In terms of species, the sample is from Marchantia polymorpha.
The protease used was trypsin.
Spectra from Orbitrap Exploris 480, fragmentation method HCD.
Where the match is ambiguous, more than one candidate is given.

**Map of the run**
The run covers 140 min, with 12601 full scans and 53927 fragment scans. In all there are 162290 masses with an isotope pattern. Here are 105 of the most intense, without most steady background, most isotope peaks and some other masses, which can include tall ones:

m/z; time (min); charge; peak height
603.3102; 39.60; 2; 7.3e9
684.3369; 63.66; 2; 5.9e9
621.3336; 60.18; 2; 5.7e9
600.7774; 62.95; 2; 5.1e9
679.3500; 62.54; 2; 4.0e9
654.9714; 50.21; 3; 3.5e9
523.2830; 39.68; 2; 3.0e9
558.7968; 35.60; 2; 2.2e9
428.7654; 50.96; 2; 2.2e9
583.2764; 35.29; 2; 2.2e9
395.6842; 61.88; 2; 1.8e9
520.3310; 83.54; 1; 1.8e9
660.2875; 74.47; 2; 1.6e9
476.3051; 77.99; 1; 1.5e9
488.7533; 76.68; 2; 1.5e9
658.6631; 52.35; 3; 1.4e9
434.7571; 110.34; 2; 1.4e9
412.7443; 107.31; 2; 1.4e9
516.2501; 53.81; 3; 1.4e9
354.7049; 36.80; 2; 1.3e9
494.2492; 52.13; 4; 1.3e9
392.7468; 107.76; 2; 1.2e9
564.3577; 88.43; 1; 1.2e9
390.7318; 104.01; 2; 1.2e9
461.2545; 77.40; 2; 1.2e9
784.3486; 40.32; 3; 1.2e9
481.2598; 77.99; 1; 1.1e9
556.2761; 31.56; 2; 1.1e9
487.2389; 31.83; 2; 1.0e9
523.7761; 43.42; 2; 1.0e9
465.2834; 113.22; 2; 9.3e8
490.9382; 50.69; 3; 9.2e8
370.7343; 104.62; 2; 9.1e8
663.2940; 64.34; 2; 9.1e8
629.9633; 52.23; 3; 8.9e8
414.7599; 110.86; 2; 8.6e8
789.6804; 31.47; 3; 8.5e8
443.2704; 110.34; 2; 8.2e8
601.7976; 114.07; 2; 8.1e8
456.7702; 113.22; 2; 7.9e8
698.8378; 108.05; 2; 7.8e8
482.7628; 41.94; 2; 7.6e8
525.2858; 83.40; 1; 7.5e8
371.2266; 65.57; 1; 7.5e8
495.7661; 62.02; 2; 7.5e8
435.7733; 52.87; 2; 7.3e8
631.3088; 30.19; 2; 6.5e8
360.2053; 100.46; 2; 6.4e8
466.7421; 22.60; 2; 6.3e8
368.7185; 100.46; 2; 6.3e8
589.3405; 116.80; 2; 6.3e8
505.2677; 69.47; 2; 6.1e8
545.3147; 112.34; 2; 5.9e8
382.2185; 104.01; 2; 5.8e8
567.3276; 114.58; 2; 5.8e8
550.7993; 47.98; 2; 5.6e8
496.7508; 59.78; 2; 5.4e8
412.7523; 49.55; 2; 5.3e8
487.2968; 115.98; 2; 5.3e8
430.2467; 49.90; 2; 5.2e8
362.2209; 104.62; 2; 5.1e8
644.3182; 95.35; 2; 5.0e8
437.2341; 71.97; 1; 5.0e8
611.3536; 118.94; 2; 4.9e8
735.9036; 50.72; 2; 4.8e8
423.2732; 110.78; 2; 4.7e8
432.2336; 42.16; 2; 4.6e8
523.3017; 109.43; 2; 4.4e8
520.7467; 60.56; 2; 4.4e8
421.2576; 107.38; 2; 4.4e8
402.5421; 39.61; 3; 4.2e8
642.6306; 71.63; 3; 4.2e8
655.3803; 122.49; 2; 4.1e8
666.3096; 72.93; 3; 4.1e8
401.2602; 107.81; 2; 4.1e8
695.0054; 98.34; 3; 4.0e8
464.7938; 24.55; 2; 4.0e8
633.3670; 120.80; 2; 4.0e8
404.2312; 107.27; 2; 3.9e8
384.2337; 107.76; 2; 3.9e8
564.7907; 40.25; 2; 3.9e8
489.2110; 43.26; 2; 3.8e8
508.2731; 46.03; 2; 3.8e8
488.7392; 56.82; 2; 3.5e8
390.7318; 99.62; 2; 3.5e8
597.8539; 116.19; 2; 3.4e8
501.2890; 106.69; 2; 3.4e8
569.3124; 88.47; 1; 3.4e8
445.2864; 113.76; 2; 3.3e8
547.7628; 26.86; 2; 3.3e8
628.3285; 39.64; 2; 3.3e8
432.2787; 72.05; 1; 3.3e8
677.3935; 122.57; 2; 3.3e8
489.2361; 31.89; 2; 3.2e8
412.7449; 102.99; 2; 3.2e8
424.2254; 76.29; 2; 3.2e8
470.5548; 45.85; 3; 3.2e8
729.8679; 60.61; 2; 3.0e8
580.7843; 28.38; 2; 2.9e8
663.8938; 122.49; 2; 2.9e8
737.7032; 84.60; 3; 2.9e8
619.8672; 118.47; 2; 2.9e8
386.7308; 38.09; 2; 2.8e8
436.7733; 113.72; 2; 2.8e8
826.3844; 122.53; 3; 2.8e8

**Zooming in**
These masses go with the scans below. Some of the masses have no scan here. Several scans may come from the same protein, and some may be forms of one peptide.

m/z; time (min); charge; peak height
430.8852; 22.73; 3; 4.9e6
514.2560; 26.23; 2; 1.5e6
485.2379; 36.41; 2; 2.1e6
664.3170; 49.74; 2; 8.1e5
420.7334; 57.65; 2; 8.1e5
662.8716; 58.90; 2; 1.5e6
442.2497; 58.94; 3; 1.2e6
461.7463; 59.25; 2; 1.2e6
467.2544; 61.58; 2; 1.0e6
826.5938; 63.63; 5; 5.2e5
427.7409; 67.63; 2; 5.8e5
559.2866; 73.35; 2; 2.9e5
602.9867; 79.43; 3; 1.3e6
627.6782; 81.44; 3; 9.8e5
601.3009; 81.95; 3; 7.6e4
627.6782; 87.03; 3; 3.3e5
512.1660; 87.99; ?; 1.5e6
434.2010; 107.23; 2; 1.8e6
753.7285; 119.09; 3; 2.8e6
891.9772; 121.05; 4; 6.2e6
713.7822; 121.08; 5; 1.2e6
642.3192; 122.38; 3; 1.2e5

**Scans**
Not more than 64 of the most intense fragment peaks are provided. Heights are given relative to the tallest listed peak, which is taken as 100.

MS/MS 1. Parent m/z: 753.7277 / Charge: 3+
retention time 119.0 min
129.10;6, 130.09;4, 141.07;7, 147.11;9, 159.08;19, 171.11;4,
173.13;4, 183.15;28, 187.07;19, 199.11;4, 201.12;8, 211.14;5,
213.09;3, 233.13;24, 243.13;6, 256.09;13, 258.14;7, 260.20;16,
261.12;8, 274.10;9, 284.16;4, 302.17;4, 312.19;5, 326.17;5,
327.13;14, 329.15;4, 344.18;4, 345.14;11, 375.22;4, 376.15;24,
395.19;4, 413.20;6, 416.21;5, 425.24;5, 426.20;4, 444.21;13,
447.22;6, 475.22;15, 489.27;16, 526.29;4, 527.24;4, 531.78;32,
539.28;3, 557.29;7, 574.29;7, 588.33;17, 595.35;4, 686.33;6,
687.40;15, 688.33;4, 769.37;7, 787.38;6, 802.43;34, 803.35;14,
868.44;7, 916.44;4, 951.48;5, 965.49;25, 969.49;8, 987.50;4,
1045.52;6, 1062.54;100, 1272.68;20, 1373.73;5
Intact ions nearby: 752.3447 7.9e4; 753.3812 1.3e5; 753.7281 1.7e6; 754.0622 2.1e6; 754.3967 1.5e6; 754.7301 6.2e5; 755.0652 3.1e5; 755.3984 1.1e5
Annotated peaks: 147.11 is y1 +K, 260.20 is y2 +L, 375.22 is y3 +D, 489.27 is y4 +N, 588.33 is y5 +V, 687.40 is y6 +V, 802.43 is y7 +D, 965.49 is y8 +Y, 1062.54 is y9 +P, 531.78 is y9^2, 1272.68 is y11 +PI, 1373.73 is y12 +T, 187.07 is b2 +GE, 274.10 is b3 +S, 345.14 is b4 +A, 444.21 is b5 +V, 557.29 is b6 +L, 686.33 is b7 +E, 787.38 is b8 +T, 987.50 is b10 +VT, 129.10 is y1-H2O, 130.09 is y1-NH3, 1045.52 is y9-NH3, 256.09 is b3-H2O, 327.13 is b4-H2O, 426.20 is b5-H2O, 539.28 is b6-H2O, 769.37 is b8-H2O, 868.44 is b9-H2O, 969.49 is b10-H2O, 159.08 is a2, 416.21 is a5, 171.11 is AV internal, 173.13 is TV-CO internal, 183.15 is PI-CO internal, 199.11 is TP internal, 201.12 is TV internal, 211.14 is PI internal, 233.13 is PY-CO internal, 243.13 is LE internal, 258.14 is SAV internal, 261.12 is PY internal, 284.16 is TVT-H2O internal, 302.17 is TVT internal, 312.19 is TPI internal, 326.17 is LET-H2O internal, 329.15 is VND internal, 344.18 is LET internal, 376.15 is PYD internal, 475.22 is PYDV internal, 574.29 is PYDVV internal, 688.33 is PYDVVN internal
Call: GESAVLETVTPIPYDVVNDLK
Confidence in the match: 99%
Protein: 60S ribosomal protein L21 (AXG93_3893s1150, A0A176WA97)

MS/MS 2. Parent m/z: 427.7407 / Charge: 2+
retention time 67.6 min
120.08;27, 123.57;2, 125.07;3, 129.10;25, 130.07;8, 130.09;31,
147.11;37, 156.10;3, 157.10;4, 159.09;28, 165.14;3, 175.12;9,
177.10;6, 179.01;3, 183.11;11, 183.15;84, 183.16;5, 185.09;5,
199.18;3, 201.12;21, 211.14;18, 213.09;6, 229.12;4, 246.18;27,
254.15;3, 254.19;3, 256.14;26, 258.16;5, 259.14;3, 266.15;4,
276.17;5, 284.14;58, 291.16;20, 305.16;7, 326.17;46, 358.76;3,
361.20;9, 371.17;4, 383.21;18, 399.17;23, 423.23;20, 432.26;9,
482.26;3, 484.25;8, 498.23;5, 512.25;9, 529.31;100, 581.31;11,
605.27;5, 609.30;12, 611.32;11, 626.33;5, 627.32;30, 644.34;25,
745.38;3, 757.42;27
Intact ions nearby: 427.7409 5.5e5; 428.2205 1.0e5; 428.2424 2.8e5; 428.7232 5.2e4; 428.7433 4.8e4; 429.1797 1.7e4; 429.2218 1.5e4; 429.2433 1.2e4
Annotated peaks: 147.11 is y1 +K, 246.18 is y2 +V, 432.26 is y3 +W, 529.31 is y4 +P, 644.34 is y5 +D, 757.42 is y6 +L, 211.14 is b2 +PL, 326.17 is b3 +D, 609.30 is b5 +PW, 129.10 is y1-H2O, 130.09 is y1-NH3, 626.33 is y5-H2O, 183.15 is a2, 581.31 is a5, 185.09 is DP-CO internal, 201.12 is LD-CO internal, 213.09 is DP internal, 229.12 is LD internal, 256.14 is PW-CO internal, 284.14 is PW internal, 383.21 is PWV internal, 399.17 is DPW internal, 498.23 is DPWV internal, 512.25 is LDPW internal, 159.09 is imm(W)
Call: PLDPWVK
Confidence in the match: 99%
Protein: UDP-glucose 6-dehydrogenase (AXG93_115s1920, A0A176W7A5)

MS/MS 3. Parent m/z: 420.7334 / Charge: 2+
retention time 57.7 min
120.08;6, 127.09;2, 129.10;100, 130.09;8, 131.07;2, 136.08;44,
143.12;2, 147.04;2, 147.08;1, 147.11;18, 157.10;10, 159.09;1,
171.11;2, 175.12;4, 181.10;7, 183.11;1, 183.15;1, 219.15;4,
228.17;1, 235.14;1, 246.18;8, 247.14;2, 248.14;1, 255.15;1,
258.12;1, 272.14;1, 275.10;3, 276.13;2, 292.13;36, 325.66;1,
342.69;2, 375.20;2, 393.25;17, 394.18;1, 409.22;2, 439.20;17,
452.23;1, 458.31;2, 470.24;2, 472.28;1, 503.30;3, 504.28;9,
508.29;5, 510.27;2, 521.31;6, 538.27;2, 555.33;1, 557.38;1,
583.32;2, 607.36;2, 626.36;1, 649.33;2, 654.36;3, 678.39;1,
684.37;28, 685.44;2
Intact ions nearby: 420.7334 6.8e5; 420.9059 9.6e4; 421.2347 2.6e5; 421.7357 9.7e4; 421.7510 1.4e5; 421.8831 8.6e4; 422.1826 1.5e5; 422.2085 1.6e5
Annotated peaks: 147.11 is y1 +K, 246.18 is y2 +V, 393.25 is y3 +F, 521.31 is y4 +Q, 684.37 is y5 +Y, 342.69 is y5^2, 157.10 is b2 +GV, 130.09 is y1-NH3, 228.17 is y2-H2O, 503.30 is y4-H2O, 504.28 is y4-NH3, 129.10 is a2, 219.15 is FV-CO internal, 247.14 is FV internal, 248.14 is QF-CO internal, 276.13 is QF internal, 292.13 is YQ internal, 375.20 is QFV internal, 439.20 is YQF internal, 538.27 is VYQF internal, 120.08 is imm(F), 136.08 is imm(Y)
Call: GVYQFVK
Confidence in the match: 80%
Protein: Photosystem II 10 kDa polypeptide, chloroplastic (AXG93_1356s1000, A0A176WR39), if the peptide is right

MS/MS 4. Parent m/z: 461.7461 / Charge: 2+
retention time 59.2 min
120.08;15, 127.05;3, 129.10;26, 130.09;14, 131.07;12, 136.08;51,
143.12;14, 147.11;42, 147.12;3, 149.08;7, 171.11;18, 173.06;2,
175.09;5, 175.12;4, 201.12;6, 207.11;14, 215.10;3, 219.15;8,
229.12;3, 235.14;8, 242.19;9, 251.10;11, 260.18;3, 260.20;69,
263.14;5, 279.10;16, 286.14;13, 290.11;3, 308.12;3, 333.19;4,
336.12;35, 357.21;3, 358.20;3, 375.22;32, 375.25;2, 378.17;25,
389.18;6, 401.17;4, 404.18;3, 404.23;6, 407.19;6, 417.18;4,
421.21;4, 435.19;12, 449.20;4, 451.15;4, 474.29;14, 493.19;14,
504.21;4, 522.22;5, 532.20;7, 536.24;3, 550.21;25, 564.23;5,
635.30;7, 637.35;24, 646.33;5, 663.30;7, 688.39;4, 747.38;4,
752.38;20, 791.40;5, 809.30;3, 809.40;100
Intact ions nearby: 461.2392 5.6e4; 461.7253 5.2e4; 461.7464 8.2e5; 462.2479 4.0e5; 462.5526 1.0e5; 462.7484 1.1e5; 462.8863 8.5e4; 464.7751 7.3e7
Annotated peaks: 147.11 is y1 +K, 260.20 is y2 +I, 375.22 is y3 +D, 474.29 is y4 +V, 637.35 is y5 +Y, 752.38 is y6 +D, 809.40 is y7 +G, 171.11 is b2 +IG, 286.14 is b3 +D, 449.20 is b4 +Y, 663.30 is b6 +VD, 129.10 is y1-H2O, 130.09 is y1-NH3, 242.19 is y2-H2O, 357.21 is y3-H2O, 358.20 is y3-NH3, 791.40 is y7-H2O, 143.12 is a2, 421.21 is a4, 635.30 is a6, 173.06 is GD internal, 201.12 is DI-CO internal, 215.10 is VD internal, 229.12 is DI internal, 235.14 is YV-CO internal, 251.10 is DY-CO internal, 263.14 is YV internal, 279.10 is DY internal, 336.12 is GDY internal, 378.17 is DYV internal, 435.19 is GDYV internal, 493.19 is DYVD internal, 136.08 is imm(Y)
Call: IGDYVDIK
Confidence in the match: 99%
Protein: 60S ribosomal protein L21 (AXG93_3893s1150, A0A176WA97)

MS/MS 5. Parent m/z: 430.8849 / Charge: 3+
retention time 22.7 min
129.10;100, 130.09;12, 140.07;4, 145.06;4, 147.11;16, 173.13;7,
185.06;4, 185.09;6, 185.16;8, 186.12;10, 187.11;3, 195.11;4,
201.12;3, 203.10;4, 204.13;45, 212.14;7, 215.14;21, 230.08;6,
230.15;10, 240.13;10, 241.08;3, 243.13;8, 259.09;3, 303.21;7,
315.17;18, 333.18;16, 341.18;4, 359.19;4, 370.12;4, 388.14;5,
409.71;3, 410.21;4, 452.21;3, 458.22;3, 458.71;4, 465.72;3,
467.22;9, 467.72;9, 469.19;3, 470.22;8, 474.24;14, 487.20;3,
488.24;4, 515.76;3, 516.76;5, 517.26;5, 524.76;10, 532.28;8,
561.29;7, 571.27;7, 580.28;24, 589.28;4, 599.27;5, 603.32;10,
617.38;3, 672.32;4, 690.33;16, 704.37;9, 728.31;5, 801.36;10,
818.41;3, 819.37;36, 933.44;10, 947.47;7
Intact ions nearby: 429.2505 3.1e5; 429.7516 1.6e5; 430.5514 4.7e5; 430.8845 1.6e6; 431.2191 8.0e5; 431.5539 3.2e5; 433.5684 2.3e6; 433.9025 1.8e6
Annotated peaks: 147.11 is y1 +K, 204.13 is y2 +G, 333.18 is y3 +E, 561.29 is y5 +EV, 690.33 is y6 +E, 819.37 is y7 +E, 947.47 is y8 +K, 474.24 is y8^2, 524.76 is y9^2 +T, 589.28 is y10^2 +E, 243.13 is b2 +IE, 129.10 is y1-H2O, 130.09 is y1-NH3, 186.12 is y2-H2O, 187.11 is y2-NH3, 315.17 is y3-H2O, 672.32 is y6-H2O, 801.36 is y7-H2O, 465.72 is y8-NH3^2, 515.76 is y9-H2O^2, 580.28 is y10-H2O^2, 215.14 is a2, 212.14 is TK-H2O internal, 230.15 is TK internal, 241.08 is EE-H2O internal, 259.09 is EE internal, 341.18 is ETK-H2O internal, 359.19 is ETK internal, 370.12 is EEE-H2O internal, 388.14 is EEE internal, 487.20 is EEEV internal, 488.24 is ETKE internal
Call: IETKEEEVEGK
Confidence in the match: 99%
Protein: EF-hand domain-containing protein (AXG93_4201s1330, A0A176WD80)

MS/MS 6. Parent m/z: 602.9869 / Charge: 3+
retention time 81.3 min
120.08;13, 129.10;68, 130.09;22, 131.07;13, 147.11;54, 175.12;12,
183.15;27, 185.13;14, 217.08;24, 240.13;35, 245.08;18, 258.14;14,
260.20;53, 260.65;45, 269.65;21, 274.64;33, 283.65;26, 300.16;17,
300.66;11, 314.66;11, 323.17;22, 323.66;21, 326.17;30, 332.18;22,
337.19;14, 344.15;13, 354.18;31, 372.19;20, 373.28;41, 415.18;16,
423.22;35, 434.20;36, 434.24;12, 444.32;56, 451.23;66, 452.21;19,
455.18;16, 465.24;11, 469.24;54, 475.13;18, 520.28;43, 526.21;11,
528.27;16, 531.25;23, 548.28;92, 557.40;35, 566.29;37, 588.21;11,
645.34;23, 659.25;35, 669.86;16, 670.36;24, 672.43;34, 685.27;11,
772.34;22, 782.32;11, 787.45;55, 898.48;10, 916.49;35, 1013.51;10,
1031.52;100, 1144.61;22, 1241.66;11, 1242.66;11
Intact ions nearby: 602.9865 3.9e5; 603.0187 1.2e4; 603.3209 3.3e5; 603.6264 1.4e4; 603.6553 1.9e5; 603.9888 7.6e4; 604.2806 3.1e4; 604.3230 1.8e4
Annotated peaks: 147.11 is y1 +K, 260.20 is y2 +L, 373.28 is y3 +L, 444.32 is y4 +A, 557.40 is y5 +I, 672.43 is y6 +D, 787.45 is y7 +D, 916.49 is y8 +E, 1031.52 is y9 +D, 1144.61 is y10 +L, 1241.66 is y11 +P, 669.86 is y12^2 +P, 258.14 is b2 +EK, 372.19 is b3 +N, 469.24 is b4 +P, 566.29 is b5 +P, 283.65 is b5^2, 332.18 is b6^2 +P, 129.10 is y1-H2O, 130.09 is y1-NH3, 898.48 is y8-H2O, 1013.51 is y9-H2O, 240.13 is b2-H2O, 354.18 is b3-H2O, 451.23 is b4-H2O, 452.21 is b4-NH3, 548.28 is b5-H2O, 274.64 is b5-H2O^2, 645.34 is b6-H2O, 323.17 is b6-H2O^2, 323.66 is b6-NH3^2, 185.13 is IA internal, 217.08 is DE-CO internal, 245.08 is DE internal, 300.16 is DIA internal, 326.17 is PLD internal, 344.15 is DDI internal, 415.18 is DDIA internal, 423.22 is PPLD internal, 475.13 is DEDD internal, 520.28 is PPPLD internal, 685.27 is PLDEDD internal, 670.36 is y12^2 M+1, 1242.66 is y11 M+1
Call: EKNPPPLDEDDIALLK
Confidence in the match: 99%
Protein: AAA+ ATPase domain-containing protein (AXG93_4324s1190, A0A176W1N3)

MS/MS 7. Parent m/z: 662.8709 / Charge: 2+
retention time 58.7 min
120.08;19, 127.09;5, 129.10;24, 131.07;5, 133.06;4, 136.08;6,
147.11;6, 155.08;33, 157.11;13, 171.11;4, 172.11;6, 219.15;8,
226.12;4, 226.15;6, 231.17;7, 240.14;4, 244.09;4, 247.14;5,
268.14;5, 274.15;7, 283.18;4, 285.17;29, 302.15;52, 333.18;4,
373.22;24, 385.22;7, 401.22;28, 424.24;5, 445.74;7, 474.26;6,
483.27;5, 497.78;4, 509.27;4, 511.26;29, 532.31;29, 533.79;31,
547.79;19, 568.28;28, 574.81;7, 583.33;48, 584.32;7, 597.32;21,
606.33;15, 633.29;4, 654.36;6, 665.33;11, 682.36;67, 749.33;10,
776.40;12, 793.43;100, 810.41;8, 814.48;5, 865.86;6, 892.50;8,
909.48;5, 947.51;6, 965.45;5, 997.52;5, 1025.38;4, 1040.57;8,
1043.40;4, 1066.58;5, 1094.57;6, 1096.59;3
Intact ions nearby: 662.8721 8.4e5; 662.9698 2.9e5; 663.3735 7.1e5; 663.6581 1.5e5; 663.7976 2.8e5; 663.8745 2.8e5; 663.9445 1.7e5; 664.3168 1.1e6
Annotated peaks: 231.17 is y2 +VL, 532.31 is y5 +PGF, 814.48 is y8 +GPK, 1040.57 is y10 +PE, 285.17 is b2 +RQ, 511.26 is b4 +PE, 568.28 is b5 +G, 665.33 is b6 +P, 793.43 is b7 +K, 445.74 is b8^2 +P, 947.51 is b9 +G, 474.26 is b9^2, 1094.57 is b10 +F, 547.79 is b10^2, 597.32 is b11^2 +V, 268.14 is b2-NH3, 776.40 is b7-NH3, 483.27 is a4, 1066.58 is a10, 654.36 is parent-NH3^2, 127.09 is GP-CO internal, 155.08 is GP internal, 219.15 is FV-CO internal, 226.12 is QP internal, 226.15 is PK internal, 247.14 is FV internal, 283.18 is GPK internal, 302.15 is PGF internal, 401.22 is PGFV internal, 509.27 is PEGPK internal, 120.08 is imm(F)
Call: RQPEGPKPGFVL
Confidence in the match: 99%
Protein: 60S ribosomal protein L21 (AXG93_3893s1150, A0A176WA97)

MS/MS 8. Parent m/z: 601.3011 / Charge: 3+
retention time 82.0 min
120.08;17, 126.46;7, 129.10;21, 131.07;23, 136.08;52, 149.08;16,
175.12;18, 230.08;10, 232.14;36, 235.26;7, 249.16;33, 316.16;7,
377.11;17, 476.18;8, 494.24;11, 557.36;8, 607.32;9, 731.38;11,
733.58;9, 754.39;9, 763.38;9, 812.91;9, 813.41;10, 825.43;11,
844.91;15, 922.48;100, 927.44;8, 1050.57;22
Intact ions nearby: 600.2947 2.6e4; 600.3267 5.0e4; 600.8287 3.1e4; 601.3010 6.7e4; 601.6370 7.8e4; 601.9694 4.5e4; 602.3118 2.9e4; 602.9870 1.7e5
Annotated peaks: 175.12 is y1 +R, 232.14 is y2 +G, 494.24 is y4 +FD, 607.32 is y5 +I, 754.39 is y6 +F, 825.43 is y7 +A, 922.48 is y8 +P, 1050.57 is y9 +K, 763.38 is y13^2, 844.91 is y14^2 +Y, 731.38 is y13-CH4SO^2, 812.91 is y14-CH4SO^2, 249.16 is a2, 230.08 is DN internal, 316.16 is PAF internal, 377.11 is DNM(ox) internal, 476.18 is DNM(ox)V internal, 120.08 is imm(F), 136.08 is imm(Y), 813.41 is y14-CH4SO^2 M+1
Call: IYDNM(ox)VKPAFIFDGR
Confidence in the match: 99%
Protein: UDP-glucose 6-dehydrogenase (AXG93_115s1920, A0A176W7A5)

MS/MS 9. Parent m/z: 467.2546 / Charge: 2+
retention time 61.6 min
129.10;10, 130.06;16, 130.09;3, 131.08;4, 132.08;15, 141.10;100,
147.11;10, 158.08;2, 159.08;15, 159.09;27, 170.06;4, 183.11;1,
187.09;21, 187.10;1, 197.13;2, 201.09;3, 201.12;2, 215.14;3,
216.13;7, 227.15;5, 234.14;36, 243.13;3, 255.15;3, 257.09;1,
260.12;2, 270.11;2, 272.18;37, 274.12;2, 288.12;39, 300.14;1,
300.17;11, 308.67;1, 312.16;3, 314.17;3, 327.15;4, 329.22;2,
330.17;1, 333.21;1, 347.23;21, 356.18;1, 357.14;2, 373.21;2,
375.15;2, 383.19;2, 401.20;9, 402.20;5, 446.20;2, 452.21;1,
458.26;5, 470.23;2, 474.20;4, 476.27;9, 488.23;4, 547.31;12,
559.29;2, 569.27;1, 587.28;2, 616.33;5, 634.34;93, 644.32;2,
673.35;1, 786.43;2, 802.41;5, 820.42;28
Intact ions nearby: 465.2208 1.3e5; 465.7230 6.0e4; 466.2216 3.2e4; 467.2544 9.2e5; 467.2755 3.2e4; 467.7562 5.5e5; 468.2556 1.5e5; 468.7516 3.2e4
Annotated peaks: 147.11 is y1 +K, 234.14 is y2 +S, 347.23 is y3 +L, 476.27 is y4 +E, 547.31 is y5 +A, 634.34 is y6 +S, 820.42 is y7 +W, 300.17 is b2 +LW, 587.28 is b5 +SAE, 129.10 is y1-H2O, 130.09 is y1-NH3, 216.13 is y2-H2O, 329.22 is y3-H2O, 458.26 is y4-H2O, 616.33 is y6-H2O, 308.67 is y6-H2O^2, 802.41 is y7-H2O, 402.20 is y7-NH3^2, 569.27 is b5-H2O, 272.18 is a2, 559.29 is a5, 131.08 is SA-CO internal, 159.08 is SA internal, 183.11 is LS-H2O internal, 201.09 is AE internal, 201.12 is LS internal, 215.14 is EL-CO internal, 243.13 is EL internal, 270.11 is SAE-H2O internal, 274.12 is WS internal, 288.12 is SAE internal, 312.16 is ELS-H2O internal, 314.17 is AEL internal, 330.17 is ELS internal, 401.20 is SAEL internal, 474.20 is WSAE internal, 159.09 is imm(W)
Call: LWSAELSK
Confidence in the match: 99%
Protein: UDP-glucose 6-dehydrogenase (AXG93_115s1920, A0A176W7A5)

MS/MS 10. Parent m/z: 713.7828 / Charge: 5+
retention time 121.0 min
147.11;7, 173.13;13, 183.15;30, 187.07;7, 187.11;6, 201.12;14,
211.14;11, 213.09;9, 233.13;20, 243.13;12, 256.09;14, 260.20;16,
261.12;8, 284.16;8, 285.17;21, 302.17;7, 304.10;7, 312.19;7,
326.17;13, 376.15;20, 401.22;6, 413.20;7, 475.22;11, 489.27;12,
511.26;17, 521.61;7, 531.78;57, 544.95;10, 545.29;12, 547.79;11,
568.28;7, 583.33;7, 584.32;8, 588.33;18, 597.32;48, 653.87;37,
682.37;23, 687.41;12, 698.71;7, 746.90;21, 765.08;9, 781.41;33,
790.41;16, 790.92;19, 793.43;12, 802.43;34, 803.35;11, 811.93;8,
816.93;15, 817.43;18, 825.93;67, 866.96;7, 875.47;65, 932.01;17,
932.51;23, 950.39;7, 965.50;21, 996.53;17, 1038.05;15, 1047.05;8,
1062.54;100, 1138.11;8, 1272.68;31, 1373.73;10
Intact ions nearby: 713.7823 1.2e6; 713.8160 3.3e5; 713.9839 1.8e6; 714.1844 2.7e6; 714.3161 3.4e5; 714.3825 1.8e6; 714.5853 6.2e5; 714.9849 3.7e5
Relative to scan 1, this peptide measures about 1305.72 Da heavier. Recurring here: that scan's y4, y5, y7, y8, y9, y9^2, y11 and y12.
Annotated peaks: 147.11 is y1 +K, 260.20 is y2 +L, 489.27 is y4 +ND, 588.33 is y5 +V, 802.43 is y7 +DV, 965.50 is y8 +Y, 1062.54 is y9 +P, 531.78 is y9^2, 1272.68 is y11 +PI, 1373.73 is y12 +T, 285.17 is b2 +RQ, 511.26 is b4 +PE, 568.28 is b5 +G, 793.43 is b7 +PK, 547.79 is b10^2 +PGF, 597.32 is b11^2 +V, 653.87 is b12^2 +L, 682.37 is b13^2 +G, 746.90 is b14^2 +E, 790.41 is b15^2 +S, 825.93 is b16^2 +A, 875.47 is b17^2 +V, 932.01 is b18^2 +L, 996.53 is b19^2 +E, 1047.05 is b20^2 +T, 765.08 is b22^3 +VT, 781.41 is b15-H2O^2, 816.93 is b16-H2O^2, 866.96 is b17-NH3^2, 1038.05 is b20-H2O^2, 1138.11 is b22-H2O^2, 173.13 is TV-CO internal, 183.15 is PI-CO internal, 187.07 is EG internal, 201.12 is TV internal, 211.14 is PI internal, 233.13 is PY-CO internal, 243.13 is LE internal, 261.12 is PY internal, 284.16 is TVT-H2O internal, 302.17 is TVT internal, 312.19 is TPI internal, 376.15 is PYD internal, 401.22 is PGFV internal, 475.22 is PYDV internal, 790.92 is b15^2 M+1, 817.43 is b16-H2O^2 M+1, 932.51 is b18^2 M+1
Call: RQPEGPKPGFVLGESAVLETVTPIPYDVVNDLK
Confidence in the match: 99%
Protein: 60S ribosomal protein L21 (AXG93_3893s1150, A0A176WA97)

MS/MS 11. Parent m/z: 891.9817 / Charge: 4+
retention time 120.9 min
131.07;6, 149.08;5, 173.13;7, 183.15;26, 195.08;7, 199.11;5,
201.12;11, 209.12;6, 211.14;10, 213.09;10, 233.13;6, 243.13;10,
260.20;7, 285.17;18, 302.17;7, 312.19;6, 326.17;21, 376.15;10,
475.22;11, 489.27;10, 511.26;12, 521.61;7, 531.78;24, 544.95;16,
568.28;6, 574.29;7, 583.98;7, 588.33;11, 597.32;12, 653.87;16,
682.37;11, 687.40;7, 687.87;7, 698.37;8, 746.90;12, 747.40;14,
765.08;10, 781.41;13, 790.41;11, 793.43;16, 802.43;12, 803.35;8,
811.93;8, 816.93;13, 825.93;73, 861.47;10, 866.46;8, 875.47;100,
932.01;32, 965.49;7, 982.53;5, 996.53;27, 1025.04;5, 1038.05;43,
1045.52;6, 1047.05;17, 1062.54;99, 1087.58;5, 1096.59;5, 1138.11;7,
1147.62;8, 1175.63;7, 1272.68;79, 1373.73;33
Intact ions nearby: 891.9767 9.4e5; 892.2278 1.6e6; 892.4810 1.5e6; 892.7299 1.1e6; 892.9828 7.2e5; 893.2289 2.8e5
Same neutral mass as scan 10, in a different charge state and at about the same time. The peaks in common include that scan's y4, y5, y7, y8, y9, y9^2, y11 and y12.
Annotated peaks: 260.20 is y2 +LK, 489.27 is y4 +ND, 588.33 is y5 +V, 687.40 is y6 +V, 802.43 is y7 +D, 965.49 is y8 +Y, 1062.54 is y9 +P, 531.78 is y9^2, 1175.63 is y10 +I, 1272.68 is y11 +P, 1373.73 is y12 +T, 285.17 is b2 +RQ, 511.26 is b4 +PE, 568.28 is b5 +G, 793.43 is b7 +PK, 597.32 is b11^2, 653.87 is b12^2 +L, 682.37 is b13^2 +G, 746.90 is b14^2 +E, 790.41 is b15^2 +S, 825.93 is b16^2 +A, 875.47 is b17^2 +V, 583.98 is b17^3, 932.01 is b18^2 +L, 996.53 is b19^2 +E, 1047.05 is b20^2 +T, 698.37 is b20^3, 1096.59 is b21^2 +V, 765.08 is b22^3 +T, 1045.52 is y9-NH3, 781.41 is b15-H2O^2, 816.93 is b16-H2O^2, 866.46 is b17-H2O^2, 1038.05 is b20-H2O^2, 1087.58 is b21-H2O^2, 1138.11 is b22-H2O^2, 173.13 is TV-CO internal, 183.15 is PI-CO internal, 199.11 is TP internal, 201.12 is TV internal, 211.14 is PI internal, 243.13 is LE internal, 302.17 is TVT internal, 312.19 is TPI internal, 376.15 is PYD internal, 475.22 is PYDV internal, 574.29 is PYDVV internal, 747.40 is b14^2 M+1
Call: RQPEGPKPGFVLGESAVLETVTPIPYDVVNDLK
Confidence in the match: 99%
Protein: 60S ribosomal protein L21 (AXG93_3893s1150, A0A176WA97)

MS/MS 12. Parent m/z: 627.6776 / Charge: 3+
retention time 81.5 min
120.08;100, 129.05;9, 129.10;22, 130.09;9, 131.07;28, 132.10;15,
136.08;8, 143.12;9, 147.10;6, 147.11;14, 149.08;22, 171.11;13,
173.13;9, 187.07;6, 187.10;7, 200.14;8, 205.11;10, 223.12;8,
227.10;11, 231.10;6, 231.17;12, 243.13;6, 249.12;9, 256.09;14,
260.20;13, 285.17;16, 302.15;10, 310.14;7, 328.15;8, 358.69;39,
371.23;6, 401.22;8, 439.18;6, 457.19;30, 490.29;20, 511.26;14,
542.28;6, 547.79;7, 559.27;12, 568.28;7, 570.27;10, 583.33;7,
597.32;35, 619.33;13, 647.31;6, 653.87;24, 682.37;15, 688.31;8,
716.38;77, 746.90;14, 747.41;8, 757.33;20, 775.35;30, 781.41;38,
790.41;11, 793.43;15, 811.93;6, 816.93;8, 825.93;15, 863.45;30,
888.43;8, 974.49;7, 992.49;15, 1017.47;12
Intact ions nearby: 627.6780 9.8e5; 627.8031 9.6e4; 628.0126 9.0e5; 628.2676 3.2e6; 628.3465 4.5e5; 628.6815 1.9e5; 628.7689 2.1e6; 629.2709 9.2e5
Against scan 7, this peptide measures about 556.28 Da heavier. Recurring here: scan 7's b2, b4, b5, b7, b10^2, b11^2 and y2.
Annotated peaks: 132.10 is y1 +L, 231.17 is y2 +V, 285.17 is b2 +RQ, 511.26 is b4 +PE, 568.28 is b5 +G, 793.43 is b7 +PK, 547.79 is b10^2 +PGF, 597.32 is b11^2 +V, 653.87 is b12^2 +L, 682.37 is b13^2 +G, 746.90 is b14^2 +E, 790.41 is b15^2 +S, 825.93 is b16^2 +A, 371.23 is y4-H2O, 781.41 is b15-H2O^2, 816.93 is b16-H2O^2, 302.15 is PGF internal, 401.22 is PGFV internal, 120.08 is imm(F)
Call: RQPEGPKPGFVLGESAVL
Confidence in the match: 99%
Protein: 60S ribosomal protein L21 (AXG93_3893s1150, A0A176WA97)

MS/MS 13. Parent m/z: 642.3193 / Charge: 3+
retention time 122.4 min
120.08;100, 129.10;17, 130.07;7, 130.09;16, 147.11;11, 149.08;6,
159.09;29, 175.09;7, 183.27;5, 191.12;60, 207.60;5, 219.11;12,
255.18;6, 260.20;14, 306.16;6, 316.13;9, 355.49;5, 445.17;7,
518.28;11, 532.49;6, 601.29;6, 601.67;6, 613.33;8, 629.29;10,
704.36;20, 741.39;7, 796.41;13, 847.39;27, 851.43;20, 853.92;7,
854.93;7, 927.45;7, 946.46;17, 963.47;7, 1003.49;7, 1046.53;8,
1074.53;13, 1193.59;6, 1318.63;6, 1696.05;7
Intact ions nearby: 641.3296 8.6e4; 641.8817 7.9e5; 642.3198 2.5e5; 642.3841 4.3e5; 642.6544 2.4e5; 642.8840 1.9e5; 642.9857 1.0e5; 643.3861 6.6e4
Annotated peaks: 147.11 is y1 +K, 260.20 is y2 +L, 518.28 is y4 +EE, 704.36 is y5 +W, 851.43 is y6 +F, 796.41 is y12^2, 853.92 is y13^2 +D, 927.45 is y14^2 +F, 219.11 is b2 +AF, 847.39 is b7, 946.46 is b8 +V, 1074.53 is b9 +Q, 129.10 is y1-H2O, 130.09 is y1-NH3, 316.13 is b3-H2O, 191.12 is a2, 445.17 is WEE internal, 120.08 is imm(F), 159.09 is imm(W)
Call: AFDIRDEVQFWEELK
Confidence in the match: 99%
Protein: tRNA/rRNA methyltransferase SpoU type domain-containing protein (AXG93_2528s1320, A0A176WR42)

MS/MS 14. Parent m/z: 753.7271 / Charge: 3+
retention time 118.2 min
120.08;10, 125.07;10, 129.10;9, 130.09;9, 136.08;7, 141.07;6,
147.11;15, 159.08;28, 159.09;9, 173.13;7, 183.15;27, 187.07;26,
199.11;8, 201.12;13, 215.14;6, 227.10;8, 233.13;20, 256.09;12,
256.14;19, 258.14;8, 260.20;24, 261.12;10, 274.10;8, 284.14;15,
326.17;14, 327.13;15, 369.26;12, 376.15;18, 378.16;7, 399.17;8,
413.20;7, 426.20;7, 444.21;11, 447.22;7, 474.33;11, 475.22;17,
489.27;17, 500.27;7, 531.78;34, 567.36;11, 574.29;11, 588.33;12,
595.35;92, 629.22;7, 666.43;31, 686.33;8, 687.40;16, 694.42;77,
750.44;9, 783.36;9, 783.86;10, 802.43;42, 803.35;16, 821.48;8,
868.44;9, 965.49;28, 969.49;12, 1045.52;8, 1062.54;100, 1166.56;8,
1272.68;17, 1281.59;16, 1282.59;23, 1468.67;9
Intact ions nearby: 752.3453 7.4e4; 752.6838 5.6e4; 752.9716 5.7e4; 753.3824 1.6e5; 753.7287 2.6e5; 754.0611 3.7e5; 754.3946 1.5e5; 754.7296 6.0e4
The same precursor as scan 1. Recurring here: that scan's y4, y5, y6, y7, y8, y9, y9^2 and y11.
Annotated peaks: 147.11 is y1 +K, 260.20 is y2 +L, 489.27 is y4 +ND, 588.33 is y5 +V, 687.40 is y6 +V, 802.43 is y7 +D, 965.49 is y8 +Y, 1062.54 is y9 +P, 531.78 is y9^2, 1272.68 is y11 +PI, 187.07 is b2 +GE, 274.10 is b3 +S, 444.21 is b5 +AV, 686.33 is b7 +LE, 129.10 is y1-H2O, 130.09 is y1-NH3, 1045.52 is y9-NH3, 256.09 is b3-H2O, 327.13 is b4-H2O, 426.20 is b5-H2O, 868.44 is b9-H2O, 969.49 is b10-H2O, 159.08 is a2, 173.13 is TV-CO internal, 199.11 is TP internal, 201.12 is TV internal, 233.13 is PY-CO internal, 258.14 is SAV internal, 261.12 is PY internal, 376.15 is PYD internal, 378.16 is YDV internal, 475.22 is PYDV internal, 574.29 is PYDVV internal, 136.08 is imm(Y)
Call: GESAVLETVTPIPYDVVNDLK
Confidence in the match: 99%
Protein: 60S ribosomal protein L21 (AXG93_3893s1150, A0A176WA97)

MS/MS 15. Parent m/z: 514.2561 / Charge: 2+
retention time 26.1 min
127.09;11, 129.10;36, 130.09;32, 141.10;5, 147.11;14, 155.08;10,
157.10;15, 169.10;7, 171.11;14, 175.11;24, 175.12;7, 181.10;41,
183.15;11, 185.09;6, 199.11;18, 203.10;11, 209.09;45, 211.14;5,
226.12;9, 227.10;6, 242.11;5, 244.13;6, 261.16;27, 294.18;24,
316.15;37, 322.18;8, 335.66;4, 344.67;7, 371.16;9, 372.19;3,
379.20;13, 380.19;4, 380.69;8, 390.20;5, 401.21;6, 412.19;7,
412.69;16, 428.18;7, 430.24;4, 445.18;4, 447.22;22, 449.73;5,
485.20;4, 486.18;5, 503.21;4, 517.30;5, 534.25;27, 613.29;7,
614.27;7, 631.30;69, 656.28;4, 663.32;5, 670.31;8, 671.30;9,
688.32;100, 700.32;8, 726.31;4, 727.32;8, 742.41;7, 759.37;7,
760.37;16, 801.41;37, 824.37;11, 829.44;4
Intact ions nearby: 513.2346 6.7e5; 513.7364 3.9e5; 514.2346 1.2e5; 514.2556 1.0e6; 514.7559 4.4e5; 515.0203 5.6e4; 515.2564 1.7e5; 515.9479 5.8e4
Annotated peaks: 147.11 is y1 +K, 261.16 is y2 +N, 390.20 is y3 +E, 447.22 is y4 +G, 534.25 is y5 +S, 631.30 is y6 +P, 316.15 is y6^2, 688.32 is y7 +G, 344.67 is y7^2, 801.41 is y8 +L, 401.21 is y8^2, 449.73 is y9^2 +P, 227.10 is b2 +EP, 129.10 is y1-H2O, 130.09 is y1-NH3, 244.13 is y2-NH3, 372.19 is y3-H2O, 613.29 is y6-H2O, 614.27 is y6-NH3, 670.31 is y7-H2O, 671.30 is y7-NH3, 335.66 is y7-H2O^2, 209.09 is b2-H2O, 322.18 is b3-H2O, 379.20 is b4-H2O, 199.11 is a2, 127.09 is GP-CO internal, 155.08 is GP internal, 157.10 is PS-CO internal, 171.11 is LG internal, 183.15 is PL-CO internal, 185.09 is PS internal, 211.14 is PL internal, 242.11 is GPS internal, 371.16 is PSGE internal, 485.20 is PSGEN internal
Call: EPLGPSGENK
Confidence in the match: 99%
Protein: Photosystem II 10 kDa polypeptide, chloroplastic (AXG93_1356s1000, A0A176WR39)

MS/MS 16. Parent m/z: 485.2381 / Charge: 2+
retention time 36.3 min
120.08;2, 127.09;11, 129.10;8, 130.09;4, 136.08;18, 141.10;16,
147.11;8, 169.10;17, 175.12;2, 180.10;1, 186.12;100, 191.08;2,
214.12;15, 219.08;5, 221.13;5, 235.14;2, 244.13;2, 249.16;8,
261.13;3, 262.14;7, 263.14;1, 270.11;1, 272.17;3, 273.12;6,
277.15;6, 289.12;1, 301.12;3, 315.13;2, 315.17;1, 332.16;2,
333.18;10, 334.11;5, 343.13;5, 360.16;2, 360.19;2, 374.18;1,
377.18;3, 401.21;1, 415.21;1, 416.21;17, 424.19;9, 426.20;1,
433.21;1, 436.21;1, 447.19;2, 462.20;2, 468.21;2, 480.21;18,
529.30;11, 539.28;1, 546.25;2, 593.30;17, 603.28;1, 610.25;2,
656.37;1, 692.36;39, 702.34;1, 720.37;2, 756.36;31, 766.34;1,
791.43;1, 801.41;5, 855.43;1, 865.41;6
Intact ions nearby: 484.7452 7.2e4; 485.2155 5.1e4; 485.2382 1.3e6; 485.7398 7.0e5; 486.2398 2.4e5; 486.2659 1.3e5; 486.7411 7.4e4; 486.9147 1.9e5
Annotated peaks: 147.11 is y1 +K, 262.14 is y2 +D, 333.18 is y3 +A, 480.21 is y4 +M(ox), 593.30 is y5 +I, 756.36 is y6 +Y, 855.43 is y7 +V, 214.12 is b2 +NV, 377.18 is b3 +Y, 129.10 is y1-H2O, 130.09 is y1-NH3, 244.13 is y2-H2O, 315.17 is y3-H2O, 416.21 is y4-CH4SO, 462.20 is y4-H2O, 529.30 is y5-CH4SO, 692.36 is y6-CH4SO, 791.43 is y7-CH4SO, 186.12 is a2, 191.08 is M(ox)A-CO internal, 219.08 is M(ox)A internal, 235.14 is VY-CO internal, 249.16 is YI-CO internal, 261.13 is IM(ox) internal, 263.14 is VY internal, 277.15 is YI internal, 332.16 is IM(ox)A internal, 334.11 is M(ox)AD internal, 424.19 is YIM(ox) internal, 447.19 is IM(ox)AD internal, 136.08 is imm(Y)
Call: NVYIM(ox)ADK
Confidence in the match: 99%
Protein: Green fluorescent protein (GFP, P42212, Aequorea victoria)

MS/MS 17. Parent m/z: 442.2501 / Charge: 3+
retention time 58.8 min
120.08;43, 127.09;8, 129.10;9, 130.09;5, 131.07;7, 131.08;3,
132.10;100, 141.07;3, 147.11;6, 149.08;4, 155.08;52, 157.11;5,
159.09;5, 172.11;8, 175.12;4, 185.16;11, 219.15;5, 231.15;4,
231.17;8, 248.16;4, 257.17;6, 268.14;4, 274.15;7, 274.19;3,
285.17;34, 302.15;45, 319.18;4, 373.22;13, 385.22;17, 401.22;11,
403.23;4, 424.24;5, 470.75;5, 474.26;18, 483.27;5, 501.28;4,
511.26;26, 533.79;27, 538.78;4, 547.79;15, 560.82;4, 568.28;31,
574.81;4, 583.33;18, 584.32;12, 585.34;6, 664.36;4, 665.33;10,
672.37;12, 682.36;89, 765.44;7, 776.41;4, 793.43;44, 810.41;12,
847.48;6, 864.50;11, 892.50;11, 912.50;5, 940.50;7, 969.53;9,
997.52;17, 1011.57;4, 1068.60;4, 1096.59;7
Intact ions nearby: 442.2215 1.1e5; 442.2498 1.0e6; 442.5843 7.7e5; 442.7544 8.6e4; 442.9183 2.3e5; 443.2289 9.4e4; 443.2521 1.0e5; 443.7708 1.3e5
The same neutral mass as scan 7, in a different charge state and at about the same time. Recurring here: that scan's b2, b4, b5, b6, b7, b9^2, b10^2 and y2.
Annotated peaks: 132.10 is y1 +L, 231.17 is y2 +V, 285.17 is b2 +RQ, 511.26 is b4 +PE, 568.28 is b5 +G, 665.33 is b6 +P, 793.43 is b7 +K, 474.26 is b9^2 +PG, 547.79 is b10^2 +F, 268.14 is b2-NH3, 776.41 is b7-NH3, 538.78 is b10-H2O^2, 257.17 is a2, 483.27 is a4, 765.44 is a7, 302.15 is PGF internal, 401.22 is PGFV internal, 120.08 is imm(F)
Call: RQPEGPKPGFVL
Confidence in the match: 99%
Protein: 60S ribosomal protein L21 (AXG93_3893s1150, A0A176WA97)

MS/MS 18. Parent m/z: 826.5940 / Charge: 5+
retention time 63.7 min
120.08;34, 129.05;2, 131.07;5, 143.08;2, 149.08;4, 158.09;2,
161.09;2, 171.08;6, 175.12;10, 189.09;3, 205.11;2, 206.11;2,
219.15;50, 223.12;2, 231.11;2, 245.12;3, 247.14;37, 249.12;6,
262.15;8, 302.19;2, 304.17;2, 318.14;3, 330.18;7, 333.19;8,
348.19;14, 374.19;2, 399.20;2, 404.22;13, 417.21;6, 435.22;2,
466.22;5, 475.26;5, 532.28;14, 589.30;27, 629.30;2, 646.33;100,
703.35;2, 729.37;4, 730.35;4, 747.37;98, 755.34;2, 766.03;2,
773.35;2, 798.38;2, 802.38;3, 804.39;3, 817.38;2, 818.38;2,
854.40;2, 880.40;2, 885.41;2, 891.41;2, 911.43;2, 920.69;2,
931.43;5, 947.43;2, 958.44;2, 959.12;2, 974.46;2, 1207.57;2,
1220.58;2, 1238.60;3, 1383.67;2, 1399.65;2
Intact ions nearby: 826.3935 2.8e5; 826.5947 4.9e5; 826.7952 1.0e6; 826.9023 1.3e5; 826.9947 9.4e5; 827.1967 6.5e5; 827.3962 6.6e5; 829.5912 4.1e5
Annotated peaks: none made
Call: unknown

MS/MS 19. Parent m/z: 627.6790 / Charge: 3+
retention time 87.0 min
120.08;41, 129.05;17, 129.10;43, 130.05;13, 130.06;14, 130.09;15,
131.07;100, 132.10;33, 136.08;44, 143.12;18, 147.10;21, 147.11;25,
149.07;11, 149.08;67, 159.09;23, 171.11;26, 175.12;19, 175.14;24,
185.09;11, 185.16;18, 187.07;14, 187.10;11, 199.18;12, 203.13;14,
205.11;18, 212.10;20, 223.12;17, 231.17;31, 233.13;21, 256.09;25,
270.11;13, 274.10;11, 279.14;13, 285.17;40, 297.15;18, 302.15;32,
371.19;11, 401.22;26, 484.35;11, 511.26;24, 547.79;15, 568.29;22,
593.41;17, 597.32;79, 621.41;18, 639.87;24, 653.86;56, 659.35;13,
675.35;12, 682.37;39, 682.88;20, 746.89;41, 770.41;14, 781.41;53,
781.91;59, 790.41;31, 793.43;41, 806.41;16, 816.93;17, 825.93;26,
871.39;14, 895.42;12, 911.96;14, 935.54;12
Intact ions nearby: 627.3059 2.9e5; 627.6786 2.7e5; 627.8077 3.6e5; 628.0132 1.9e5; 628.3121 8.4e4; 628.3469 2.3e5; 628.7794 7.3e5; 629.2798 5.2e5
The same precursor as scan 12, but 6 min later. Shared peaks include scan 12's b11^2, b12^2, b13^2, b14^2, b15^2, b16^2, y1 and y2.
Annotated peaks: 132.10 is y1 +L, 231.17 is y2 +V, 285.17 is b2 +RQ, 511.26 is b4 +PE, 568.29 is b5 +G, 793.43 is b7 +PK, 547.79 is b10^2 +PGF, 597.32 is b11^2 +V, 653.86 is b12^2 +L, 682.37 is b13^2 +G, 746.89 is b14^2 +E, 790.41 is b15^2 +S, 825.93 is b16^2 +A, 781.41 is b15-H2O^2, 781.91 is b15-NH3^2, 816.93 is b16-H2O^2, 256.09 is GES-H2O internal, 274.10 is GES internal, 302.15 is PGF internal, 401.22 is PGFV internal, 120.08 is imm(F)
Call: RQPEGPKPGFVLGESAVL
Confidence in the match: 99%
Protein: 60S ribosomal protein L21 (AXG93_3893s1150, A0A176WA97)

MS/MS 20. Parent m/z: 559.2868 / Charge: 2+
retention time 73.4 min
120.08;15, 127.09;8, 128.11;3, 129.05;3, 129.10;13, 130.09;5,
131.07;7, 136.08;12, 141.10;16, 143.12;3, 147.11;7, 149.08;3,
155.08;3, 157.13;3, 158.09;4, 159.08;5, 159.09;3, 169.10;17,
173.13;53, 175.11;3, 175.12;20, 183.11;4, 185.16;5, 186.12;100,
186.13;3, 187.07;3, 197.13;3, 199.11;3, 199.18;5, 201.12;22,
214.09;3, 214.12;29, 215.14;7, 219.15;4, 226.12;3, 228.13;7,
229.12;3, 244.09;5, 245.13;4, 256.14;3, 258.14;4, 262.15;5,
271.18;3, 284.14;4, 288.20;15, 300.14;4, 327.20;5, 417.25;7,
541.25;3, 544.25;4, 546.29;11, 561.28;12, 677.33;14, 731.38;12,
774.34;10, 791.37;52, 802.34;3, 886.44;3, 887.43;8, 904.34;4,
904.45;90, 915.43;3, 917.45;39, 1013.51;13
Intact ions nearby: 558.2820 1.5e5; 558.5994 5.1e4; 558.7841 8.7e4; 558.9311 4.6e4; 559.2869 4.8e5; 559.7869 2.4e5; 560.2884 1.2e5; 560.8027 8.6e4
Annotated peaks: 175.12 is y1 +R, 288.20 is y2 +L, 417.25 is y3 +E, 546.29 is y4 +E, 677.33 is y5 +M, 791.37 is y6 +N, 904.45 is y7 +L, 214.12 is b2 +NV, 327.20 is b3 +L, 158.09 is y1-NH3, 271.18 is y2-NH3, 774.34 is y6-NH3, 886.44 is y7-H2O, 887.43 is y7-NH3, 186.12 is a2, 228.13 is LN internal
Call: NVLNMEELR
Confidence in the match: 99%
Protein: UDP-glucose 6-dehydrogenase (AXG93_115s1920, A0A176W7A5)

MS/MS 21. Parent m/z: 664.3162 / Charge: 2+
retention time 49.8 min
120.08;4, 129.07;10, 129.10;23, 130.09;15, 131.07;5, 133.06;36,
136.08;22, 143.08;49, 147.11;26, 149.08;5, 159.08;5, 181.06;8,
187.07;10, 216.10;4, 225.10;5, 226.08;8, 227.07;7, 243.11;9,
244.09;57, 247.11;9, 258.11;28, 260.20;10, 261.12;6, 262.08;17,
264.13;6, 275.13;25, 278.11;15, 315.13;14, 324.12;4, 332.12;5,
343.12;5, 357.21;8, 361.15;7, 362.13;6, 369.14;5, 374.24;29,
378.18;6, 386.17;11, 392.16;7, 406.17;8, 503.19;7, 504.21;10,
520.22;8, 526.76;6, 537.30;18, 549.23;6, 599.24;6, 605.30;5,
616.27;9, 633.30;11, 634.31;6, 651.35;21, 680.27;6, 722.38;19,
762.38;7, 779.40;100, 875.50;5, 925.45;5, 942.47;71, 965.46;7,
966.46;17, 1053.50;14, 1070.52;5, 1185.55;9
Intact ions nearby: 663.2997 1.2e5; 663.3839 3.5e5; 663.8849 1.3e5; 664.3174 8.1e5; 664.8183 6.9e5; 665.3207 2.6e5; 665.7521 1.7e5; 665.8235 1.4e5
Annotated peaks: 147.11 is y1 +K, 260.20 is y2 +I, 374.24 is y3 +N, 537.30 is y4 +Y, 651.35 is y5 +N, 722.38 is y6 +A, 779.40 is y7 +G, 942.47 is y8 +Y, 1070.52 is y9 +Q, 1185.55 is y10 +D, 143.08 is b2 +AA, 258.11 is b3 +D, 386.17 is b4 +Q, 549.23 is b5 +Y, 129.10 is y1-H2O, 130.09 is y1-NH3, 357.21 is y3-NH3, 634.31 is y5-NH3, 762.38 is y7-NH3, 925.45 is y8-NH3, 1053.50 is y9-NH3, 369.14 is b4-NH3, 129.07 is GA internal, 159.08 is AD-CO internal, 187.07 is AD internal, 216.10 is DQ-CO internal, 243.11 is GAN internal, 244.09 is DQ internal, 278.11 is NY internal, 315.13 is ADQ internal, 392.16 is NYN internal, 406.17 is YGAN internal, 136.08 is imm(Y)
Call: AADQYGANYNIK
Confidence in the match: 99%
Protein: EF-hand domain-containing protein (AXG93_4201s1330, A0A176WD80)

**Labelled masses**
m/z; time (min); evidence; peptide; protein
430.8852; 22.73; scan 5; IETKEEEVEGK; EF-hand domain-containing protein (A0A176WD80)
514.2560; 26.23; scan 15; EPLGPSGENK; Photosystem II 10 kDa polypeptide, chloroplastic (A0A176WR39)
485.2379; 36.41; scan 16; NVYIM(ox)ADK; GFP
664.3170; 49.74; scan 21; AADQYGANYNIK; EF-hand domain-containing protein (A0A176WD80)
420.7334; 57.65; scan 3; GVYQFVK (uncertain); Photosystem II 10 kDa polypeptide, chloroplastic (A0A176WR39), if the peptide is right
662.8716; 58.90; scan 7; RQPEGPKPGFVL; 60S ribosomal protein L21 (A0A176WA97)
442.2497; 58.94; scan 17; RQPEGPKPGFVL; 60S ribosomal protein L21 (A0A176WA97)
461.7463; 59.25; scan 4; IGDYVDIK; 60S ribosomal protein L21 (A0A176WA97)
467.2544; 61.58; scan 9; LWSAELSK; UDP-glucose 6-dehydrogenase (A0A176W7A5)
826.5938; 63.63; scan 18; no label; -
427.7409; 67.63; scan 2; PLDPWVK; UDP-glucose 6-dehydrogenase (A0A176W7A5)
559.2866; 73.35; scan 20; NVLNMEELR; UDP-glucose 6-dehydrogenase (A0A176W7A5)
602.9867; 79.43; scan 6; EKNPPPLDEDDIALLK; AAA+ ATPase domain-containing protein (A0A176W1N3)
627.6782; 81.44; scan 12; RQPEGPKPGFVLGESAVL; 60S ribosomal protein L21 (A0A176WA97)
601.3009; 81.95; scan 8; IYDNM(ox)VKPAFIFDGR; UDP-glucose 6-dehydrogenase (A0A176W7A5)
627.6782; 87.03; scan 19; RQPEGPKPGFVLGESAVL; 60S ribosomal protein L21 (A0A176WA97)
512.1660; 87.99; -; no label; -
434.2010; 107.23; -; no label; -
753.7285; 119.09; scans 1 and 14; GESAVLETVTPIPYDVVNDLK; 60S ribosomal protein L21 (A0A176WA97)
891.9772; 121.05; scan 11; RQPEGPKPGFVLGESAVLETVTPIPYDVVNDLK; 60S ribosomal protein L21 (A0A176WA97)
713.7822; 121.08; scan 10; RQPEGPKPGFVLGESAVLETVTPIPYDVVNDLK; 60S ribosomal protein L21 (A0A176WA97)
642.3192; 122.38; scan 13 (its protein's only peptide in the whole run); AFDIRDEVQFWEELK; tRNA/rRNA methyltransferase SpoU type domain-containing protein (A0A176WR42) (rests on one peptide)

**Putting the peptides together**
- Scans 1, 4, 7, 10, 11, 12, 14, 17 and 19: 5 peptides of 60S ribosomal protein L21 (AXG93_3893s1150, A0A176WA97). These scans cover residues 36-43 and 130-162 of its 165 residues.
- Scans 2, 8, 9 and 20: 4 peptides of UDP-glucose 6-dehydrogenase (AXG93_115s1920, A0A176W7A5). These scans cover residues 308-315, 533-556 and 568-574 of its 581 residues.
- Scans 5 and 21: 2 peptides of EF-hand domain-containing protein (AXG93_4201s1330, A0A176WD80). These scans cover residues 287-298 and 933-943 of its 1302 residues.